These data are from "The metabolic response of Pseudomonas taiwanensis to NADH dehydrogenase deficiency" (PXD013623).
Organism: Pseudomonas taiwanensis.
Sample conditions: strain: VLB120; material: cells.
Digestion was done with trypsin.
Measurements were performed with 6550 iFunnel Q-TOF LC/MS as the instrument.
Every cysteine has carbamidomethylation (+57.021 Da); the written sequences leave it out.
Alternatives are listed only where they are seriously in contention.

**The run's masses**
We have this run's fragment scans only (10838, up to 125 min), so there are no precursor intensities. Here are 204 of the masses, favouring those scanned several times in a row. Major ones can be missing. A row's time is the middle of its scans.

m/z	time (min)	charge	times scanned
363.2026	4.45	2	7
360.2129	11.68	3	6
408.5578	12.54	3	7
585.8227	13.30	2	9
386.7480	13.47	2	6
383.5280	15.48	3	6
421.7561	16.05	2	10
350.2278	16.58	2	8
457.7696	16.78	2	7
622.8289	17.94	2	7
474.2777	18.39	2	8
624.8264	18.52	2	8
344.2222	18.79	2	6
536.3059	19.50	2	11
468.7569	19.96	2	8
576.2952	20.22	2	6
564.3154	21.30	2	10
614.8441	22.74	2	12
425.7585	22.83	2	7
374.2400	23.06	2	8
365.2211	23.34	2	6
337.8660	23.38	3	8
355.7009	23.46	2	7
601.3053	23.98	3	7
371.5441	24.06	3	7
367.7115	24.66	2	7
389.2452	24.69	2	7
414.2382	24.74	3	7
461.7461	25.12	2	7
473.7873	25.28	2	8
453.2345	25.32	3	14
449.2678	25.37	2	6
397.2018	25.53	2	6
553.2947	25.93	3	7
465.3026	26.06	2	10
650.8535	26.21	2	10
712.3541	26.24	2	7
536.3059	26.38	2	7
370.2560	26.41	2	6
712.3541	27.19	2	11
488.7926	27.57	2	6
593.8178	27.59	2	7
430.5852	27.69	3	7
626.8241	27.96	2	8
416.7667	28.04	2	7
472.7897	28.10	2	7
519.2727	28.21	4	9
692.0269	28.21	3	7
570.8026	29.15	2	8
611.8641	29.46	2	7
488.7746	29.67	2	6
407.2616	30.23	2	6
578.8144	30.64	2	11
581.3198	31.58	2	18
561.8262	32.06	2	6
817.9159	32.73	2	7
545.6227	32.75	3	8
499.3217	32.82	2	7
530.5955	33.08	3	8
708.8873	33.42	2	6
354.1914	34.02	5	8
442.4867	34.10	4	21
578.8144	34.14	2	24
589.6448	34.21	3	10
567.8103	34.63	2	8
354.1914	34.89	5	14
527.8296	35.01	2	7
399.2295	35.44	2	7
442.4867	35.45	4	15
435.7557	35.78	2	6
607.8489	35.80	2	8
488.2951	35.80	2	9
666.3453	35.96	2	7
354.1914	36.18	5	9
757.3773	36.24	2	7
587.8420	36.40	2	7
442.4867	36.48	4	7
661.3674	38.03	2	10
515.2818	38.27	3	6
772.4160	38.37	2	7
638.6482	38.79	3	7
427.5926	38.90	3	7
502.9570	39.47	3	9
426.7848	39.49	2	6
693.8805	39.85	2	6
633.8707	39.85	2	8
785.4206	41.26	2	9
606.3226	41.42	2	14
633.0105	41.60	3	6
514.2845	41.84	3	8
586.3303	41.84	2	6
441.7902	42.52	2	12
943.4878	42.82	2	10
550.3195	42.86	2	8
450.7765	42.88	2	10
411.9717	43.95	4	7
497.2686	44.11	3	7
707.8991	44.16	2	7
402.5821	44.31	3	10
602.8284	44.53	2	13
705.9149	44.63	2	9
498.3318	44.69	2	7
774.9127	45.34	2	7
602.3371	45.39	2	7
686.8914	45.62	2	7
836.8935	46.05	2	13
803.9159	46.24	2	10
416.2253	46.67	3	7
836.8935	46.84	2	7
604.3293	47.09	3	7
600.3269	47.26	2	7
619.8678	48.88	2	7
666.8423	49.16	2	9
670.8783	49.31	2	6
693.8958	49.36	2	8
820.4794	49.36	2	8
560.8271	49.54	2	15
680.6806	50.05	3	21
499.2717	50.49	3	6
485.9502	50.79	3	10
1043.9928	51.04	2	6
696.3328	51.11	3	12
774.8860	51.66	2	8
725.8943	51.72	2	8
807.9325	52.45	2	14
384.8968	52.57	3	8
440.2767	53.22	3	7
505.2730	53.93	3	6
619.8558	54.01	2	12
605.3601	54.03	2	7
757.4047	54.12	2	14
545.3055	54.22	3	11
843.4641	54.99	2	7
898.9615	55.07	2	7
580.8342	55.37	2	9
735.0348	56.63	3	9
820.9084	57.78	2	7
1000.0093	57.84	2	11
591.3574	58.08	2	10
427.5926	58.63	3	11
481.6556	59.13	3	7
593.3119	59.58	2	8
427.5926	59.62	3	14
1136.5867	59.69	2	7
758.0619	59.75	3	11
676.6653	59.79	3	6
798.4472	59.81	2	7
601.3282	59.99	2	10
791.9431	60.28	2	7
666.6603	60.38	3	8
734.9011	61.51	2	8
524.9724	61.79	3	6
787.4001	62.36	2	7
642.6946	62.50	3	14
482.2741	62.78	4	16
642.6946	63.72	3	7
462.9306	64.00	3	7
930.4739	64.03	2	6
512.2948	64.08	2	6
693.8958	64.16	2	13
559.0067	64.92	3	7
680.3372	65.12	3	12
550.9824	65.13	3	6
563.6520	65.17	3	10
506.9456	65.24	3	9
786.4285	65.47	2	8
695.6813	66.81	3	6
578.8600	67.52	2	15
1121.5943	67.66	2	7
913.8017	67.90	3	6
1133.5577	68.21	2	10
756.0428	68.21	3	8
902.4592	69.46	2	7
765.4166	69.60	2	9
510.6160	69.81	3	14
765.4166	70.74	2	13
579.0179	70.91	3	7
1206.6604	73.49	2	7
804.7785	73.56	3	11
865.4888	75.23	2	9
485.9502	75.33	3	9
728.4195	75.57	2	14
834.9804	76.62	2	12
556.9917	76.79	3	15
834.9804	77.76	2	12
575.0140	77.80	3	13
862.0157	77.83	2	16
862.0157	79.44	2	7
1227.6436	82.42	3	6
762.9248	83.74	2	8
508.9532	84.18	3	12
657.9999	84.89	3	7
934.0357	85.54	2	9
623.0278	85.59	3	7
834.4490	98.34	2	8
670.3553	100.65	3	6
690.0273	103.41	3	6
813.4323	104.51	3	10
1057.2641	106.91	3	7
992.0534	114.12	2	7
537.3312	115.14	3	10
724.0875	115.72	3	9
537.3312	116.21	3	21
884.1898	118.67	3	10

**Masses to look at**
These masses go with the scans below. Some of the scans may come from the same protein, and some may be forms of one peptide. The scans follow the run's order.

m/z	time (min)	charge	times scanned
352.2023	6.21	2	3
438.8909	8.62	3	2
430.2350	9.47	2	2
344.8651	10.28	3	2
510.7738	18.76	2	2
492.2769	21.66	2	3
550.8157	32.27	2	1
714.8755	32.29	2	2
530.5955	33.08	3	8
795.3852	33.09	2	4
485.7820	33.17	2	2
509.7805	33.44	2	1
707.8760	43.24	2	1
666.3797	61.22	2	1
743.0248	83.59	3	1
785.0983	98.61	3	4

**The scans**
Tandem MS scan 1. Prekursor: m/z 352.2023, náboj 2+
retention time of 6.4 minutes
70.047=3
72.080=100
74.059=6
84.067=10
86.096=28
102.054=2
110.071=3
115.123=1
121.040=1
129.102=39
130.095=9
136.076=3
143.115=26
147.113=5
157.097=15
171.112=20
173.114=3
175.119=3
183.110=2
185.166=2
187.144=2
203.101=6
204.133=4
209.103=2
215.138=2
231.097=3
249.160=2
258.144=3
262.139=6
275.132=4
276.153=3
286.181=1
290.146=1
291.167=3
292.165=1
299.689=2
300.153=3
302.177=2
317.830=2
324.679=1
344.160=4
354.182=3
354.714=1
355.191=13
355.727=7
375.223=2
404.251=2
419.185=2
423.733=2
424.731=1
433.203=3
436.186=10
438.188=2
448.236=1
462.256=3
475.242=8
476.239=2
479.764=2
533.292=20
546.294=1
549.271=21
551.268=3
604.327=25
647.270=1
Proposed peptides:
1. VAELSGK [50%]
2. VAASIDK [45%]
Protein: Ancillary SecYEG translocon subunit (HU747_07055, A0ABR6V4C2), if the peptide is right
Annotation for the first candidate: 72.080 -> imm. V, 129.102 -> y1-H2O, 86.096 -> imm. L/I, 604.327 -> y6, 533.292 -> y5, 171.112 -> b2, 147.113 -> y1, 204.133 -> y2, 291.167 -> y3, 258.144 -> y5-H2O 2+, 300.153 -> b3, 404.251 -> y4, 102.054 -> imm. E

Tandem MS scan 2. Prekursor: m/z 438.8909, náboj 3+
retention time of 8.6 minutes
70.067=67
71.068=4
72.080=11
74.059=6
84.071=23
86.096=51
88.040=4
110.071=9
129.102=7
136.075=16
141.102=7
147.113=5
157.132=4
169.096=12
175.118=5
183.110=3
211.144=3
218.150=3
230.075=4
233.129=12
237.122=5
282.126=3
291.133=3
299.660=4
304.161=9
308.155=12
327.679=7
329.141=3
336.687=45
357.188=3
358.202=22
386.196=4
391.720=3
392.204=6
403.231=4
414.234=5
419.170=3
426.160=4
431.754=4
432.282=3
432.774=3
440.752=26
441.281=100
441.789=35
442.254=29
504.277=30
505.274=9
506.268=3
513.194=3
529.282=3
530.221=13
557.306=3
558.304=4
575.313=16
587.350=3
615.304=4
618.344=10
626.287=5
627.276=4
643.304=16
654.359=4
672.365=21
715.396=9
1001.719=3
Proposed peptides:
1. NDKDGIPATVER [99%]
Protein: Large ribosomal subunit protein uL2 (rplB, A0ABR6VD12)
Annotation: 70.067 -> imm. P, 86.096 -> imm. L/I, 336.687 -> y6 2+, 504.277 -> y4, 672.365 -> y6, 575.313 -> y5, 643.304 -> b6, 530.221 -> b5, 169.096 -> internal PA, 72.080 -> imm. V, 304.161 -> y2, 141.102 -> internal PA-CO, 327.679 -> y6-H2O 2+, 74.059 -> imm. T, 175.118 -> y1, 414.234 -> internal KDGI, 230.075 -> b2, 88.040 -> imm. D, 654.359 -> y6-H2O, 403.231 -> y3, 513.194 -> b5-NH3, 557.306 -> y5-H2O, 211.144 -> internal IP

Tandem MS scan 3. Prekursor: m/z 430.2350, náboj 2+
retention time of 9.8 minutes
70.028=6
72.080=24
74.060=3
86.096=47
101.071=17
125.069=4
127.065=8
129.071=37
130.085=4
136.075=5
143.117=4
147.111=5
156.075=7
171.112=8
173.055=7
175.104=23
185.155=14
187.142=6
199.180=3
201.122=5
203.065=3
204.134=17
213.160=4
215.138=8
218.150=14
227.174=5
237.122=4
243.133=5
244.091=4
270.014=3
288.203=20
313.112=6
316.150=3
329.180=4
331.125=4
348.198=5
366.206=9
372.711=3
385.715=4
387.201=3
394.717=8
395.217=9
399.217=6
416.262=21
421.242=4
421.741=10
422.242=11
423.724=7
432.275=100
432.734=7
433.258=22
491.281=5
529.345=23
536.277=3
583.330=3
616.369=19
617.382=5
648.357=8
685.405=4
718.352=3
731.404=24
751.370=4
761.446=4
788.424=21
Proposed peptides:
1. AGN[Deamidated]SLQLR [99%]
Protein: Large ribosomal subunit protein uL2 (rplB, A0ABR6VD12)
Annotation: 86.096 -> imm. L/I, 731.404 -> y6, 529.345 -> y4, 416.262 -> y3, 788.424 -> y7, 288.203 -> y2, 101.071 -> a2, 366.206 -> y6 2+, 394.717 -> y7 2+, 313.112 -> b4-H2O, 385.715 -> y7-H2O 2+, 329.180 -> internal SLQ, 244.091 -> b3, 331.125 -> b4, 316.150 -> internal N[Deamidated]SL

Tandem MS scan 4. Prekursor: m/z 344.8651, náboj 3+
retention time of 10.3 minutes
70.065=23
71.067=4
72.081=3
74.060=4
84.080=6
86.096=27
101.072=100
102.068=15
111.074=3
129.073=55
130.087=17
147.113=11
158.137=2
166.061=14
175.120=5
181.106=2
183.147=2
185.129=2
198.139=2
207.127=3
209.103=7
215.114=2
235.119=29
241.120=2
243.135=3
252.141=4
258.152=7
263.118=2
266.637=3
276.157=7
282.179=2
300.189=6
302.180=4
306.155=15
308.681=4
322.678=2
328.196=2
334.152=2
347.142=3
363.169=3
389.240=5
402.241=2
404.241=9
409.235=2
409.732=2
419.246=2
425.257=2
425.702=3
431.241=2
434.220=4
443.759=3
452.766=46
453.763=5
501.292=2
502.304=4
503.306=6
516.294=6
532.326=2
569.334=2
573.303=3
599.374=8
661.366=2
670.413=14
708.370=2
Proposed peptides:
1. GAPHAPLIEK [99%]
Protein: Large ribosomal subunit protein uL2 (rplB, A0ABR6VD12)
Annotation: 101.072 -> a2, 452.766 -> y8 2+, 235.119 -> internal PH, 86.096 -> imm. L/I, 70.065 -> imm. P, 130.087 -> y1-NH3, 306.155 -> internal APH, 670.413 -> y6, 147.113 -> y1, 404.241 -> y7 2+, 599.374 -> y5, 209.103 -> internal HA, 276.157 -> y2, 84.080 -> imm. K-NH3, 516.294 -> internal PHAPL, 300.189 -> y5 2+, 389.240 -> y3, 74.060 -> y1 2+, 71.067 -> imm. P 13C, 302.180 -> y8 3+, 434.220 -> b5, 443.759 -> y8-H2O 2+, 243.135 -> internal IE, 322.678 -> b7 2+, 282.179 -> internal APL

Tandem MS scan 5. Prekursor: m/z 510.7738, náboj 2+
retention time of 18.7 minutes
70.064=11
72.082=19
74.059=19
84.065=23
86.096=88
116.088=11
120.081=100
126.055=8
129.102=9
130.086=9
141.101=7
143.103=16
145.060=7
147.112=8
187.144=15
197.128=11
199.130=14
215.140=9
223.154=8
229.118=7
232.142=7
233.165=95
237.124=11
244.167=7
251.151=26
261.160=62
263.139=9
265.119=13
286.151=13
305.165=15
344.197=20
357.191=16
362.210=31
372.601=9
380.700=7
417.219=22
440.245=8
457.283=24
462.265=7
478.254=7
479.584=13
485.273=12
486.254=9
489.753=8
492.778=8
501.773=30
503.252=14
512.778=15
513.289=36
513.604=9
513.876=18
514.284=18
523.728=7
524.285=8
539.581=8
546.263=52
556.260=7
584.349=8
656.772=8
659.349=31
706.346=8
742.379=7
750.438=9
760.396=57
Proposed peptides:
1. FLTIEGQGR [99%]
Protein: Putative NAD(P)H nitroreductase (HU747_17890, A0ABR6VAQ5)
Annotation: 120.081 -> imm. F, 233.165 -> a2, 86.096 -> imm. L/I, 261.160 -> b2, 760.396 -> y7, 546.263 -> y5, 362.210 -> b3, 659.349 -> y6, 501.773 -> precursor-H2O 2+, 457.283 -> b4-H2O, 417.219 -> y4, 344.197 -> b3-H2O, 74.059 -> imm. T, 187.144 -> internal LT-CO, 265.119 -> y5-NH3 2+, 197.128 -> internal LT-H2O, 215.140 -> internal LT, 742.379 -> y7-H2O, 232.142 -> y2, 380.700 -> y7 2+

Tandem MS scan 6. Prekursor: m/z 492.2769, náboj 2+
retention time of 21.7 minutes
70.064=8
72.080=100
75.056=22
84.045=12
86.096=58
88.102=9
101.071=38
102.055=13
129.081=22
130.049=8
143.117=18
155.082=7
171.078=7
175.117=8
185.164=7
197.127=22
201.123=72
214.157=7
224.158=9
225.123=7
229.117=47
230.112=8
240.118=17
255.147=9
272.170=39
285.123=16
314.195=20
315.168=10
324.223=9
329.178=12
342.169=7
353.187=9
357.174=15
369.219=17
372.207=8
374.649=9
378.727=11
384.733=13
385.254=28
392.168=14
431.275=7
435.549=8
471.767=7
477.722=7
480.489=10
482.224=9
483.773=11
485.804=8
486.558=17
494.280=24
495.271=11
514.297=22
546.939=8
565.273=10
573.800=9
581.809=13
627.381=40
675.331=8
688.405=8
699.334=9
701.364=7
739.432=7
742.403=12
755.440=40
Proposed peptides:
1. VEQLELPR [99%]
Protein: Glutamine--tRNA ligase (glnS, A0ABR6V5N0)
Annotation: 72.080 -> imm. V, 201.123 -> a2, 86.096 -> imm. L/I, 229.117 -> b2, 627.381 -> y5, 755.440 -> y6, 272.170 -> y2, 101.071 -> imm. Q, 385.254 -> y3, 514.297 -> y4, 314.195 -> y5 2+, 369.219 -> y6-H2O 2+, 357.174 -> b3, 102.055 -> imm. E, 329.178 -> a3, 84.045 -> imm. E-H2O, 255.147 -> y2-NH3, 70.064 -> imm. P, 175.117 -> y1

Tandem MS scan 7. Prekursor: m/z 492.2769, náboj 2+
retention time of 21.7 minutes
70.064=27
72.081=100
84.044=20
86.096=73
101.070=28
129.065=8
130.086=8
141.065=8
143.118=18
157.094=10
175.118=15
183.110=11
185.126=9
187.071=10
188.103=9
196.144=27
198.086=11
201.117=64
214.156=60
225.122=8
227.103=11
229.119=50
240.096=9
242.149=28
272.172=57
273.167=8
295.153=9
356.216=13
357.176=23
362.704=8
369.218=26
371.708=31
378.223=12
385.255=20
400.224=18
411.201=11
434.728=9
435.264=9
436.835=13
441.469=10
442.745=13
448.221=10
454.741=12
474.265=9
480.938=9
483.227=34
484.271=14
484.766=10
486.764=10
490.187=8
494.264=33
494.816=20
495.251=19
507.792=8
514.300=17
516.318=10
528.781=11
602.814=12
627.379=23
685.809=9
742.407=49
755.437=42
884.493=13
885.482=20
The same precursor as scan 6 and at about the same time. Shared peaks include that scan's b2, b3, y1, y2, y3, y4, y5 and y6.
Proposed peptides:
1. VEQLELPR [99%]
Protein: Glutamine--tRNA ligase (glnS, A0ABR6V5N0)
Annotation: 72.081 -> imm. V, 86.096 -> imm. L/I, 272.172 -> y2, 229.119 -> b2, 755.437 -> y6, 101.070 -> imm. Q, 70.064 -> imm. P, 369.218 -> y6-H2O 2+, 627.379 -> y5, 357.176 -> b3, 84.044 -> imm. E-H2O, 385.255 -> y3, 514.300 -> y4, 175.118 -> y1, 442.745 -> y7 2+, 356.216 -> internal LEL, 884.493 -> y7, 378.223 -> y6 2+

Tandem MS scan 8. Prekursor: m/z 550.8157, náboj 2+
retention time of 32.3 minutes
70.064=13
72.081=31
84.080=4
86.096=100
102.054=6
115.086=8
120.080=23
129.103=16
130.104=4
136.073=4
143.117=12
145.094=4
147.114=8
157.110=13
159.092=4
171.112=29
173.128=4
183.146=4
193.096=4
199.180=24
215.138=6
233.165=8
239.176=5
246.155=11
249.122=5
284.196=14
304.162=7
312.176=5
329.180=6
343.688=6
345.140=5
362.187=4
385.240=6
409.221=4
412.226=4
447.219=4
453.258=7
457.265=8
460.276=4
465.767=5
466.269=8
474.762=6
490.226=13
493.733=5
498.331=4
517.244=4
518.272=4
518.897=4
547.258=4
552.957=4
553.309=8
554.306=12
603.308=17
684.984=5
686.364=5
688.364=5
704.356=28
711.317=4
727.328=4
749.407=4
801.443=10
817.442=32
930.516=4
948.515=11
Proposed peptides:
1. VAIITLEDAR [99%]
Protein: GntR family transcriptional regulator (HU747_06730, A0ABR6V453)
Annotation: 86.096 -> imm. L/I, 817.442 -> y7, 72.081 -> imm. V, 171.112 -> b2, 704.356 -> y6, 603.308 -> y5, 284.196 -> b3, 490.226 -> y4, 143.117 -> a2, 246.155 -> y2, 457.265 -> internal ITLE, 102.054 -> imm. E, 215.138 -> internal IT, 465.767 -> y8 2+, 930.516 -> y8, 409.221 -> y7 2+, 498.331 -> b5

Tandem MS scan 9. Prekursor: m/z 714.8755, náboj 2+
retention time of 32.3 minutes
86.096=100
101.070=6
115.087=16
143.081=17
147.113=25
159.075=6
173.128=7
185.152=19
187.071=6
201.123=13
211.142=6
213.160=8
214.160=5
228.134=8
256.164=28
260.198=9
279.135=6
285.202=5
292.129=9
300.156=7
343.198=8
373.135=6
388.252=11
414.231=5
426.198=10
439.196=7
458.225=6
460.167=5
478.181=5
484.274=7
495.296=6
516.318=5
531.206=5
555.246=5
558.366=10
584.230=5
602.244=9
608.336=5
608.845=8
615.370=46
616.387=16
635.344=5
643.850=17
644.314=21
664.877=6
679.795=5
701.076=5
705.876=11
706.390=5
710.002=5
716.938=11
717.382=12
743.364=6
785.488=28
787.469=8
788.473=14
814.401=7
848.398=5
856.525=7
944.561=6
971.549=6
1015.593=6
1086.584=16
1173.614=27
Proposed peptides:
1. AALSDDAAVGGLQLK [90%]
Protein: Ancillary SecYEG translocon subunit (HU747_07055, A0ABR6V4C2)
Annotation: 86.096 -> imm. L/I, 615.370 -> y6, 256.164 -> b3, 785.488 -> y8, 1173.614 -> y12, 147.113 -> y1, 143.081 -> b2, 643.850 -> y13 2+, 115.087 -> a2, 1086.584 -> y11, 201.123 -> internal LS, 705.876 -> precursor-H2O 2+, 388.252 -> y3, 558.366 -> y5, 260.198 -> y2, 343.198 -> b4, 228.134 -> internal AVG, 814.401 -> b9, 173.128 -> internal LS-CO, 856.525 -> y9, 187.071 -> internal DA, 458.225 -> b5, 101.070 -> imm. Q, 971.549 -> y10, 159.075 -> internal DA-CO, 373.135 -> internal DDAA, 635.344 -> y13-NH3 2+, 555.246 -> b6-H2O

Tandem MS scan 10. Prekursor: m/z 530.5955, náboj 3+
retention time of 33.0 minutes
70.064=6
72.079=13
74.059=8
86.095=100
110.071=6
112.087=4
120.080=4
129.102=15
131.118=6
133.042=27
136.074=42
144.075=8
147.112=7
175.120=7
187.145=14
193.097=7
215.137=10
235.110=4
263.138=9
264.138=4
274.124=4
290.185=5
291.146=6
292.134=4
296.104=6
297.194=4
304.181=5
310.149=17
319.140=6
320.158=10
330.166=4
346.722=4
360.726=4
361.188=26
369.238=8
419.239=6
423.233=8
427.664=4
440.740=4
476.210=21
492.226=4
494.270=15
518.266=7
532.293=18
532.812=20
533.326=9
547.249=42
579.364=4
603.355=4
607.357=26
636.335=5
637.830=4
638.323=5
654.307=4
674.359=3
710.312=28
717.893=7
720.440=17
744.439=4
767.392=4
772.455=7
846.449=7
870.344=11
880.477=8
Proposed peptides:
1. TAHIALLCYADGER [99%]
Protein: Large ribosomal subunit protein uL2 (rplB, A0ABR6VD12)
Annotation: 86.095 -> imm. L/I, 136.074 -> imm. Y, 547.249 -> y5, 710.312 -> y6, 133.042 -> imm. C(cam), 361.188 -> y3, 607.357 -> b6, 476.210 -> y4, 720.440 -> b7, 310.149 -> b3, 494.270 -> b5, 870.344 -> y7, 880.477 -> b8, 423.233 -> b4, 74.059 -> a1, 175.120 -> y1, 110.071 -> imm. H, 304.181 -> b6 2+, 440.740 -> b8 2+, 274.124 -> y5 2+, 492.226 -> y8 2+, 112.087 -> imm. R-NH3, 360.726 -> b7 2+, 579.364 -> a6, 235.110 -> internal YA

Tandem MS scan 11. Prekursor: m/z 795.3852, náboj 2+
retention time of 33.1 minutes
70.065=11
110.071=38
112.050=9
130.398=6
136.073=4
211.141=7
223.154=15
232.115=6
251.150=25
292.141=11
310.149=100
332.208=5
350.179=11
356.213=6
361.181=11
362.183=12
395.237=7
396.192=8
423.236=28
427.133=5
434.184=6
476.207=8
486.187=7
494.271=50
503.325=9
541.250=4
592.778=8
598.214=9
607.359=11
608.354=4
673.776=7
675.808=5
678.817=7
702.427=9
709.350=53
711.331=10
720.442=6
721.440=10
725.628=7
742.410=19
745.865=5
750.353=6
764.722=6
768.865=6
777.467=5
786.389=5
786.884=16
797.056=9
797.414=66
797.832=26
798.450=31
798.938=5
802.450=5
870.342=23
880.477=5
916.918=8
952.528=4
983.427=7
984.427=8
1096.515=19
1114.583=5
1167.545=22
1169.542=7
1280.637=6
Same neutral mass as scan 10, at another charge and at about the same time. The peaks in common include scan 10's b4, b5, b6, b7, b8, y3, y4 and y7.
Proposed peptides:
1. TAHIALLCYADGER [99%]
Protein: Large ribosomal subunit protein uL2 (rplB, A0ABR6VD12)
Annotation: 310.149 -> b3, 709.350 -> y12 2+, 494.271 -> b5, 110.071 -> imm. H, 423.236 -> b4, 251.150 -> internal HI, 870.342 -> y7, 1167.545 -> y10, 1096.515 -> y9, 786.884 -> precursor-NH3 2+, 223.154 -> internal HI-CO, 607.359 -> b6, 361.181 -> y3, 292.141 -> b3-H2O, 702.427 -> b7-H2O, 984.427 -> y8 13C, 476.207 -> y4, 983.427 -> y8, 720.442 -> b7, 1280.637 -> y11, 786.389 -> precursor-H2O 2+, 1114.583 -> b10, 880.477 -> b8

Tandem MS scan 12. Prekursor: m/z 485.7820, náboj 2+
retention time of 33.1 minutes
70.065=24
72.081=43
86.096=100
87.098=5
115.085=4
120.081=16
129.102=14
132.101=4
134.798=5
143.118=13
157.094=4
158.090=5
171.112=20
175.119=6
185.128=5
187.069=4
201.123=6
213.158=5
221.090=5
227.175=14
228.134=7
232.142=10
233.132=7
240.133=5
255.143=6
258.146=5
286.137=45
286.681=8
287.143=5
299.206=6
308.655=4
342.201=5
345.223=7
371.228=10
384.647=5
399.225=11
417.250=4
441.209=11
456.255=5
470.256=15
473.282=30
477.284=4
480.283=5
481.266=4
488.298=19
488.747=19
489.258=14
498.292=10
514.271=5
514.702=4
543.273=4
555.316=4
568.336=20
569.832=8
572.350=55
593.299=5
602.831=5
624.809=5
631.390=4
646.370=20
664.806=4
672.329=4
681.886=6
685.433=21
Proposed peptides:
1. GDLLVQLGR [99%]
Protein: Ancillary SecYEG translocon subunit (HU747_07055, A0ABR6V4C2)
Annotation: 86.096 -> imm. L/I, 572.350 -> y5, 286.137 -> b3, 72.081 -> imm. V, 473.282 -> y4, 685.433 -> y6, 171.112 -> internal LG, 227.175 -> internal LL, 143.118 -> internal LG-CO, 399.225 -> b4, 232.142 -> y2, 498.292 -> b5, 371.228 -> a4, 286.681 -> y5 2+, 228.134 -> internal VQ, 345.223 -> y3, 175.119 -> y1, 480.283 -> b5-H2O, 456.255 -> y4-NH3, 158.090 -> y1-NH3, 87.098 -> imm. L/I 13C, 213.158 -> internal LV, 342.201 -> internal DLL, 258.146 -> a3, 555.316 -> y5-NH3

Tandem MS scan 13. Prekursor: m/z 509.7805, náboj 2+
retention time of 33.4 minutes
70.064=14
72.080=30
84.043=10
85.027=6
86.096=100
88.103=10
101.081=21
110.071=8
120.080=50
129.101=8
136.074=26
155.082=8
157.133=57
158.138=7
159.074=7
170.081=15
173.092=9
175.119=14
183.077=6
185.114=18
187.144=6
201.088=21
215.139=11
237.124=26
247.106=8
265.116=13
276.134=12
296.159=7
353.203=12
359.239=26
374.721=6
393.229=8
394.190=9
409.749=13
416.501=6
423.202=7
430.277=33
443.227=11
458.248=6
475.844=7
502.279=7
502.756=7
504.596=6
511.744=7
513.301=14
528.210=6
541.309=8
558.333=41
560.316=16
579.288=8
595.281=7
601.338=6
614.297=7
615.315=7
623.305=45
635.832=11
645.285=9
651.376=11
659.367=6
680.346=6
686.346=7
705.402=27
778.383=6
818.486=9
Proposed peptides:
1. EALFQAALR [90%]
Protein: Putative NAD(P)H nitroreductase (HU747_17890, A0ABR6VAQ5)
Annotation: 86.096 -> imm. L/I, 120.080 -> imm. F, 558.333 -> y5, 430.277 -> y4, 705.402 -> y6, 359.239 -> y3, 201.088 -> b2, 175.119 -> y1, 409.749 -> y7 2+, 353.203 -> y6 2+, 276.134 -> internal FQ, 443.227 -> b4-H2O, 84.043 -> imm. E-H2O, 173.092 -> a2, 818.486 -> y7, 541.309 -> y5-NH3, 296.159 -> b3-H2O, 183.077 -> b2-H2O

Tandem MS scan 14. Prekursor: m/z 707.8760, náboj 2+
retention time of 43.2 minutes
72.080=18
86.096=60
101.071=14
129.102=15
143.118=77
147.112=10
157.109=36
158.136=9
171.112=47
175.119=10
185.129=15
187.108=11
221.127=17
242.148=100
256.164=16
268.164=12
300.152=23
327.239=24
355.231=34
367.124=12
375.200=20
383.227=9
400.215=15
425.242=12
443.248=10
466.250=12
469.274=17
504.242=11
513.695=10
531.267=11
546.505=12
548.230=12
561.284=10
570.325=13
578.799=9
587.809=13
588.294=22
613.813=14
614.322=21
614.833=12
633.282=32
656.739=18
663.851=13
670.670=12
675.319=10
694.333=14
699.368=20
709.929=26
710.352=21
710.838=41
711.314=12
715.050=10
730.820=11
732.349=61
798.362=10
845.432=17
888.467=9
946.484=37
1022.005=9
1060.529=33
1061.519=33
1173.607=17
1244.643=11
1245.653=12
Proposed peptides:
1. AVALNTLVEEAER [99%]
Protein: GTP cyclohydrolase 1 type 2 homolog (ICN73_11020, A0A7L9GM07)
Annotation: 242.148 -> b3, 143.118 -> a2, 732.349 -> y6, 86.096 -> imm. L/I, 171.112 -> b2, 946.484 -> y8, 157.109 -> y1-H2O, 355.231 -> b4, 1060.529 -> y9, 633.282 -> y5, 327.239 -> a4, 614.322 -> y11-NH3 2+, 375.200 -> y3, 699.368 -> precursor-NH3 2+, 72.080 -> imm. V, 1173.607 -> y10, 845.432 -> y7, 469.274 -> b5, 185.129 -> internal AL, 400.215 -> internal ALNT, 613.813 -> y11-H2O 2+, 663.851 -> y12-NH3 2+, 570.325 -> b6, 1245.653 -> y11 13C, 504.242 -> y4, 1244.643 -> y11, 443.248 -> internal TLVE, 175.119 -> y1, 578.799 -> y10-NH3 2+

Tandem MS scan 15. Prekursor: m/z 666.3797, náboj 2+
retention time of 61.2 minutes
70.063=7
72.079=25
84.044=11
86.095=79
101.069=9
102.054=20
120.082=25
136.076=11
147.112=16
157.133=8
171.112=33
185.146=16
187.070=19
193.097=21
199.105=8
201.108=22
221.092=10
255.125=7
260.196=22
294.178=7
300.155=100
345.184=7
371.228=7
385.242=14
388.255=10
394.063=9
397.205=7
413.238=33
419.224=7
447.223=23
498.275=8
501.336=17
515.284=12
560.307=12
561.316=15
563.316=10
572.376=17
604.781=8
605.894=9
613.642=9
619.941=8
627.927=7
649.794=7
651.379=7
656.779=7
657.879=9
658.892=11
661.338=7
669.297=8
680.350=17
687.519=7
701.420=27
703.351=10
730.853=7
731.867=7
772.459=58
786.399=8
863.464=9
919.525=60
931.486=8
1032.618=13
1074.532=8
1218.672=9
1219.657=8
Proposed peptides:
1. LGELFAEALQIK [99%]
Protein: Putative NAD(P)H nitroreductase (HU747_17890, A0ABR6VAQ5)
Annotation: 300.155 -> b3, 86.095 -> imm. L/I, 919.525 -> y8, 772.459 -> y7, 171.112 -> b2, 413.238 -> b4, 701.420 -> y6, 120.082 -> imm. F, 447.223 -> internal GELF, 260.196 -> y2, 102.054 -> imm. E, 187.070 -> internal GE, 572.376 -> y5, 501.336 -> y4, 147.112 -> y1, 385.242 -> a4, 1032.618 -> y9, 560.307 -> b5, 84.044 -> imm. E-H2O, 388.255 -> y3, 1218.672 -> y11, 371.228 -> y3-NH3

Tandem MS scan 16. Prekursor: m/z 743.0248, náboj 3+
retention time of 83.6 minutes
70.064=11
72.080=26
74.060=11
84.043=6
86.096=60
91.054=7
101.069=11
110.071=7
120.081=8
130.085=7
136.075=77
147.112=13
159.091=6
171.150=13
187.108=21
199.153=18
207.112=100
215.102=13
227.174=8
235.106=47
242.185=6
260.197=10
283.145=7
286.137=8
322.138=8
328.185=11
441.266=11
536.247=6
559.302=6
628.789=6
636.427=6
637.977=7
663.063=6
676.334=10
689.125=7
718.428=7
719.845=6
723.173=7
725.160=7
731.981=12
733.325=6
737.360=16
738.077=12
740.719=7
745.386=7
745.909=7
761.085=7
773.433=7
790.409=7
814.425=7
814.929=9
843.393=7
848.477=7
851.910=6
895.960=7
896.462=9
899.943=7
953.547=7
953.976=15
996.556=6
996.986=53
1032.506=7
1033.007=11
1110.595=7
Proposed peptides:
1. YASDYFEQLHEWAVDLIK [90%]
Protein: Glutamine--tRNA ligase (glnS, A0ABR6V5N0)
Annotation: 207.112 -> a2, 136.075 -> imm. Y, 86.096 -> imm. L/I, 996.986 -> y16 2+, 235.106 -> b2, 72.080 -> imm. V, 187.108 -> internal VD-CO, 737.360 -> precursor-NH3 3+, 215.102 -> internal VD, 147.112 -> y1, 328.185 -> internal VDL, 74.060 -> y1 2+, 101.069 -> imm. Q, 1033.007 -> y17 2+ 13C, 441.266 -> internal VDLI, 260.197 -> y2, 896.462 -> y14 2+ 13C, 814.929 -> y13 2+ 13C, 322.138 -> b3, 120.081 -> imm. F, 227.174 -> internal LI, 286.137 -> internal AVD, 895.960 -> y14 2+, 1110.595 -> y9, 814.425 -> y13 2+, 110.071 -> imm. H, 1032.506 -> y17 2+, 130.085 -> y1-NH3, 242.185 -> y2-H2O, 84.043 -> imm. E-H2O, 159.091 -> imm. W

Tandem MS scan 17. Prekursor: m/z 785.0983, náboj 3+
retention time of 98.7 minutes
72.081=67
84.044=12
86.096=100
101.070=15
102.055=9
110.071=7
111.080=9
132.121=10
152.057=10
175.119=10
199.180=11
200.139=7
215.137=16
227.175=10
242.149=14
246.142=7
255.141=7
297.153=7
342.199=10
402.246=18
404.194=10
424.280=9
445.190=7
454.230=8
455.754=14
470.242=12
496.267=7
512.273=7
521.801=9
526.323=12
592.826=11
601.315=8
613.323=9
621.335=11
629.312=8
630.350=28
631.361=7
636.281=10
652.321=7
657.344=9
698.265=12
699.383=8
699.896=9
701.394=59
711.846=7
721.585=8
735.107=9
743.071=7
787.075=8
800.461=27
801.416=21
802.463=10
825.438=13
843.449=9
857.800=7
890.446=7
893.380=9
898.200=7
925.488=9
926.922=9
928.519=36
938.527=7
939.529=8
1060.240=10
Proposed peptides:
1. LLDSEALTIVEGAIQVADLQVR [99%]
Protein: Magnesium and cobalt efflux protein CorC (HU747_04555, A0ABR6V2Y0)
Annotation: 86.096 -> imm. L/I, 72.081 -> imm. V, 701.394 -> y6, 928.519 -> y8, 630.350 -> y5, 800.461 -> y7, 402.246 -> y3, 215.137 -> internal LT, 101.070 -> imm. Q, 455.754 -> y8-H2O 2+, 242.149 -> internal IQ, 825.438 -> b8-H2O, 84.044 -> imm. E-H2O, 199.180 -> a2, 342.199 -> b3, 227.175 -> b2, 175.119 -> y1, 613.323 -> y5-NH3, 843.449 -> b8, 102.055 -> imm. E, 939.529 -> b9-H2O 13C, 629.312 -> b6, 601.315 -> a6, 699.383 -> y13 2+, 445.190 -> internal LDSE, 938.527 -> b9-H2O

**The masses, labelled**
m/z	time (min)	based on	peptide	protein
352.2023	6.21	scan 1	VAELSGK (only a guess)	Ancillary SecYEG translocon subunit (A0ABR6V4C2), if the peptide is right
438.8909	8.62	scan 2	NDKDGIPATVER	rplB
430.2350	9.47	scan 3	AGN[Deamidated]SLQLR	rplB
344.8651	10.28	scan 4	GAPHAPLIEK	rplB
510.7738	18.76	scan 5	FLTIEGQGR	Putative NAD(P)H nitroreductase (A0ABR6VAQ5)
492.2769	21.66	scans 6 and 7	VEQLELPR	glnS
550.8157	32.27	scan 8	VAIITLEDAR	GntR family transcriptional regulator (A0ABR6V453)
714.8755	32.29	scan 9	AALSDDAAVGGLQLK	Ancillary SecYEG translocon subunit (A0ABR6V4C2)
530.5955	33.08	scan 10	TAHIALLCYADGER	rplB
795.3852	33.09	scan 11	TAHIALLCYADGER	rplB
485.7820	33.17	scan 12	GDLLVQLGR	Ancillary SecYEG translocon subunit (A0ABR6V4C2)
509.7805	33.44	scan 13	EALFQAALR	Putative NAD(P)H nitroreductase (A0ABR6VAQ5)
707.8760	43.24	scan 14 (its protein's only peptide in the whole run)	AVALNTLVEEAER	GTP cyclohydrolase 1 type 2 homolog (A0A7L9GM07) (rests on one peptide)
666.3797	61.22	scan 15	LGELFAEALQIK	Putative NAD(P)H nitroreductase (A0ABR6VAQ5)
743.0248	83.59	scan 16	YASDYFEQLHEWAVDLIK	glnS
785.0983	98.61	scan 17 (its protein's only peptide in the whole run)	LLDSEALTIVEGAIQVADLQVR	Magnesium and cobalt efflux protein CorC (A0ABR6V2Y0) (rests on one peptide)

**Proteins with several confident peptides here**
- Scans 2, 3, 4, 10 and 11: 4 peptides of Large ribosomal subunit protein uL2 (rplB, A0ABR6VD12). These scans cover residues 27-36, 70-81, 89-102 and 127-134 of its 274 residues.
- Scans 5, 13 and 15: 3 peptides of Putative NAD(P)H nitroreductase (HU747_17890, A0ABR6VAQ5). These scans cover residues 27-35, 47-55 and 58-69 of its 185 residues.
- Scans 6, 7 and 16: 2 peptides of Glutamine--tRNA ligase (glnS, A0ABR6V5N0). These scans cover residues 112-129 and 375-382 of its 567 residues.
- Scans 9 and 12: 2 peptides of Ancillary SecYEG translocon subunit (HU747_07055, A0ABR6V4C2). These scans cover residues 169-177 and 190-204 of its 213 residues. Scan 1 may belong here too.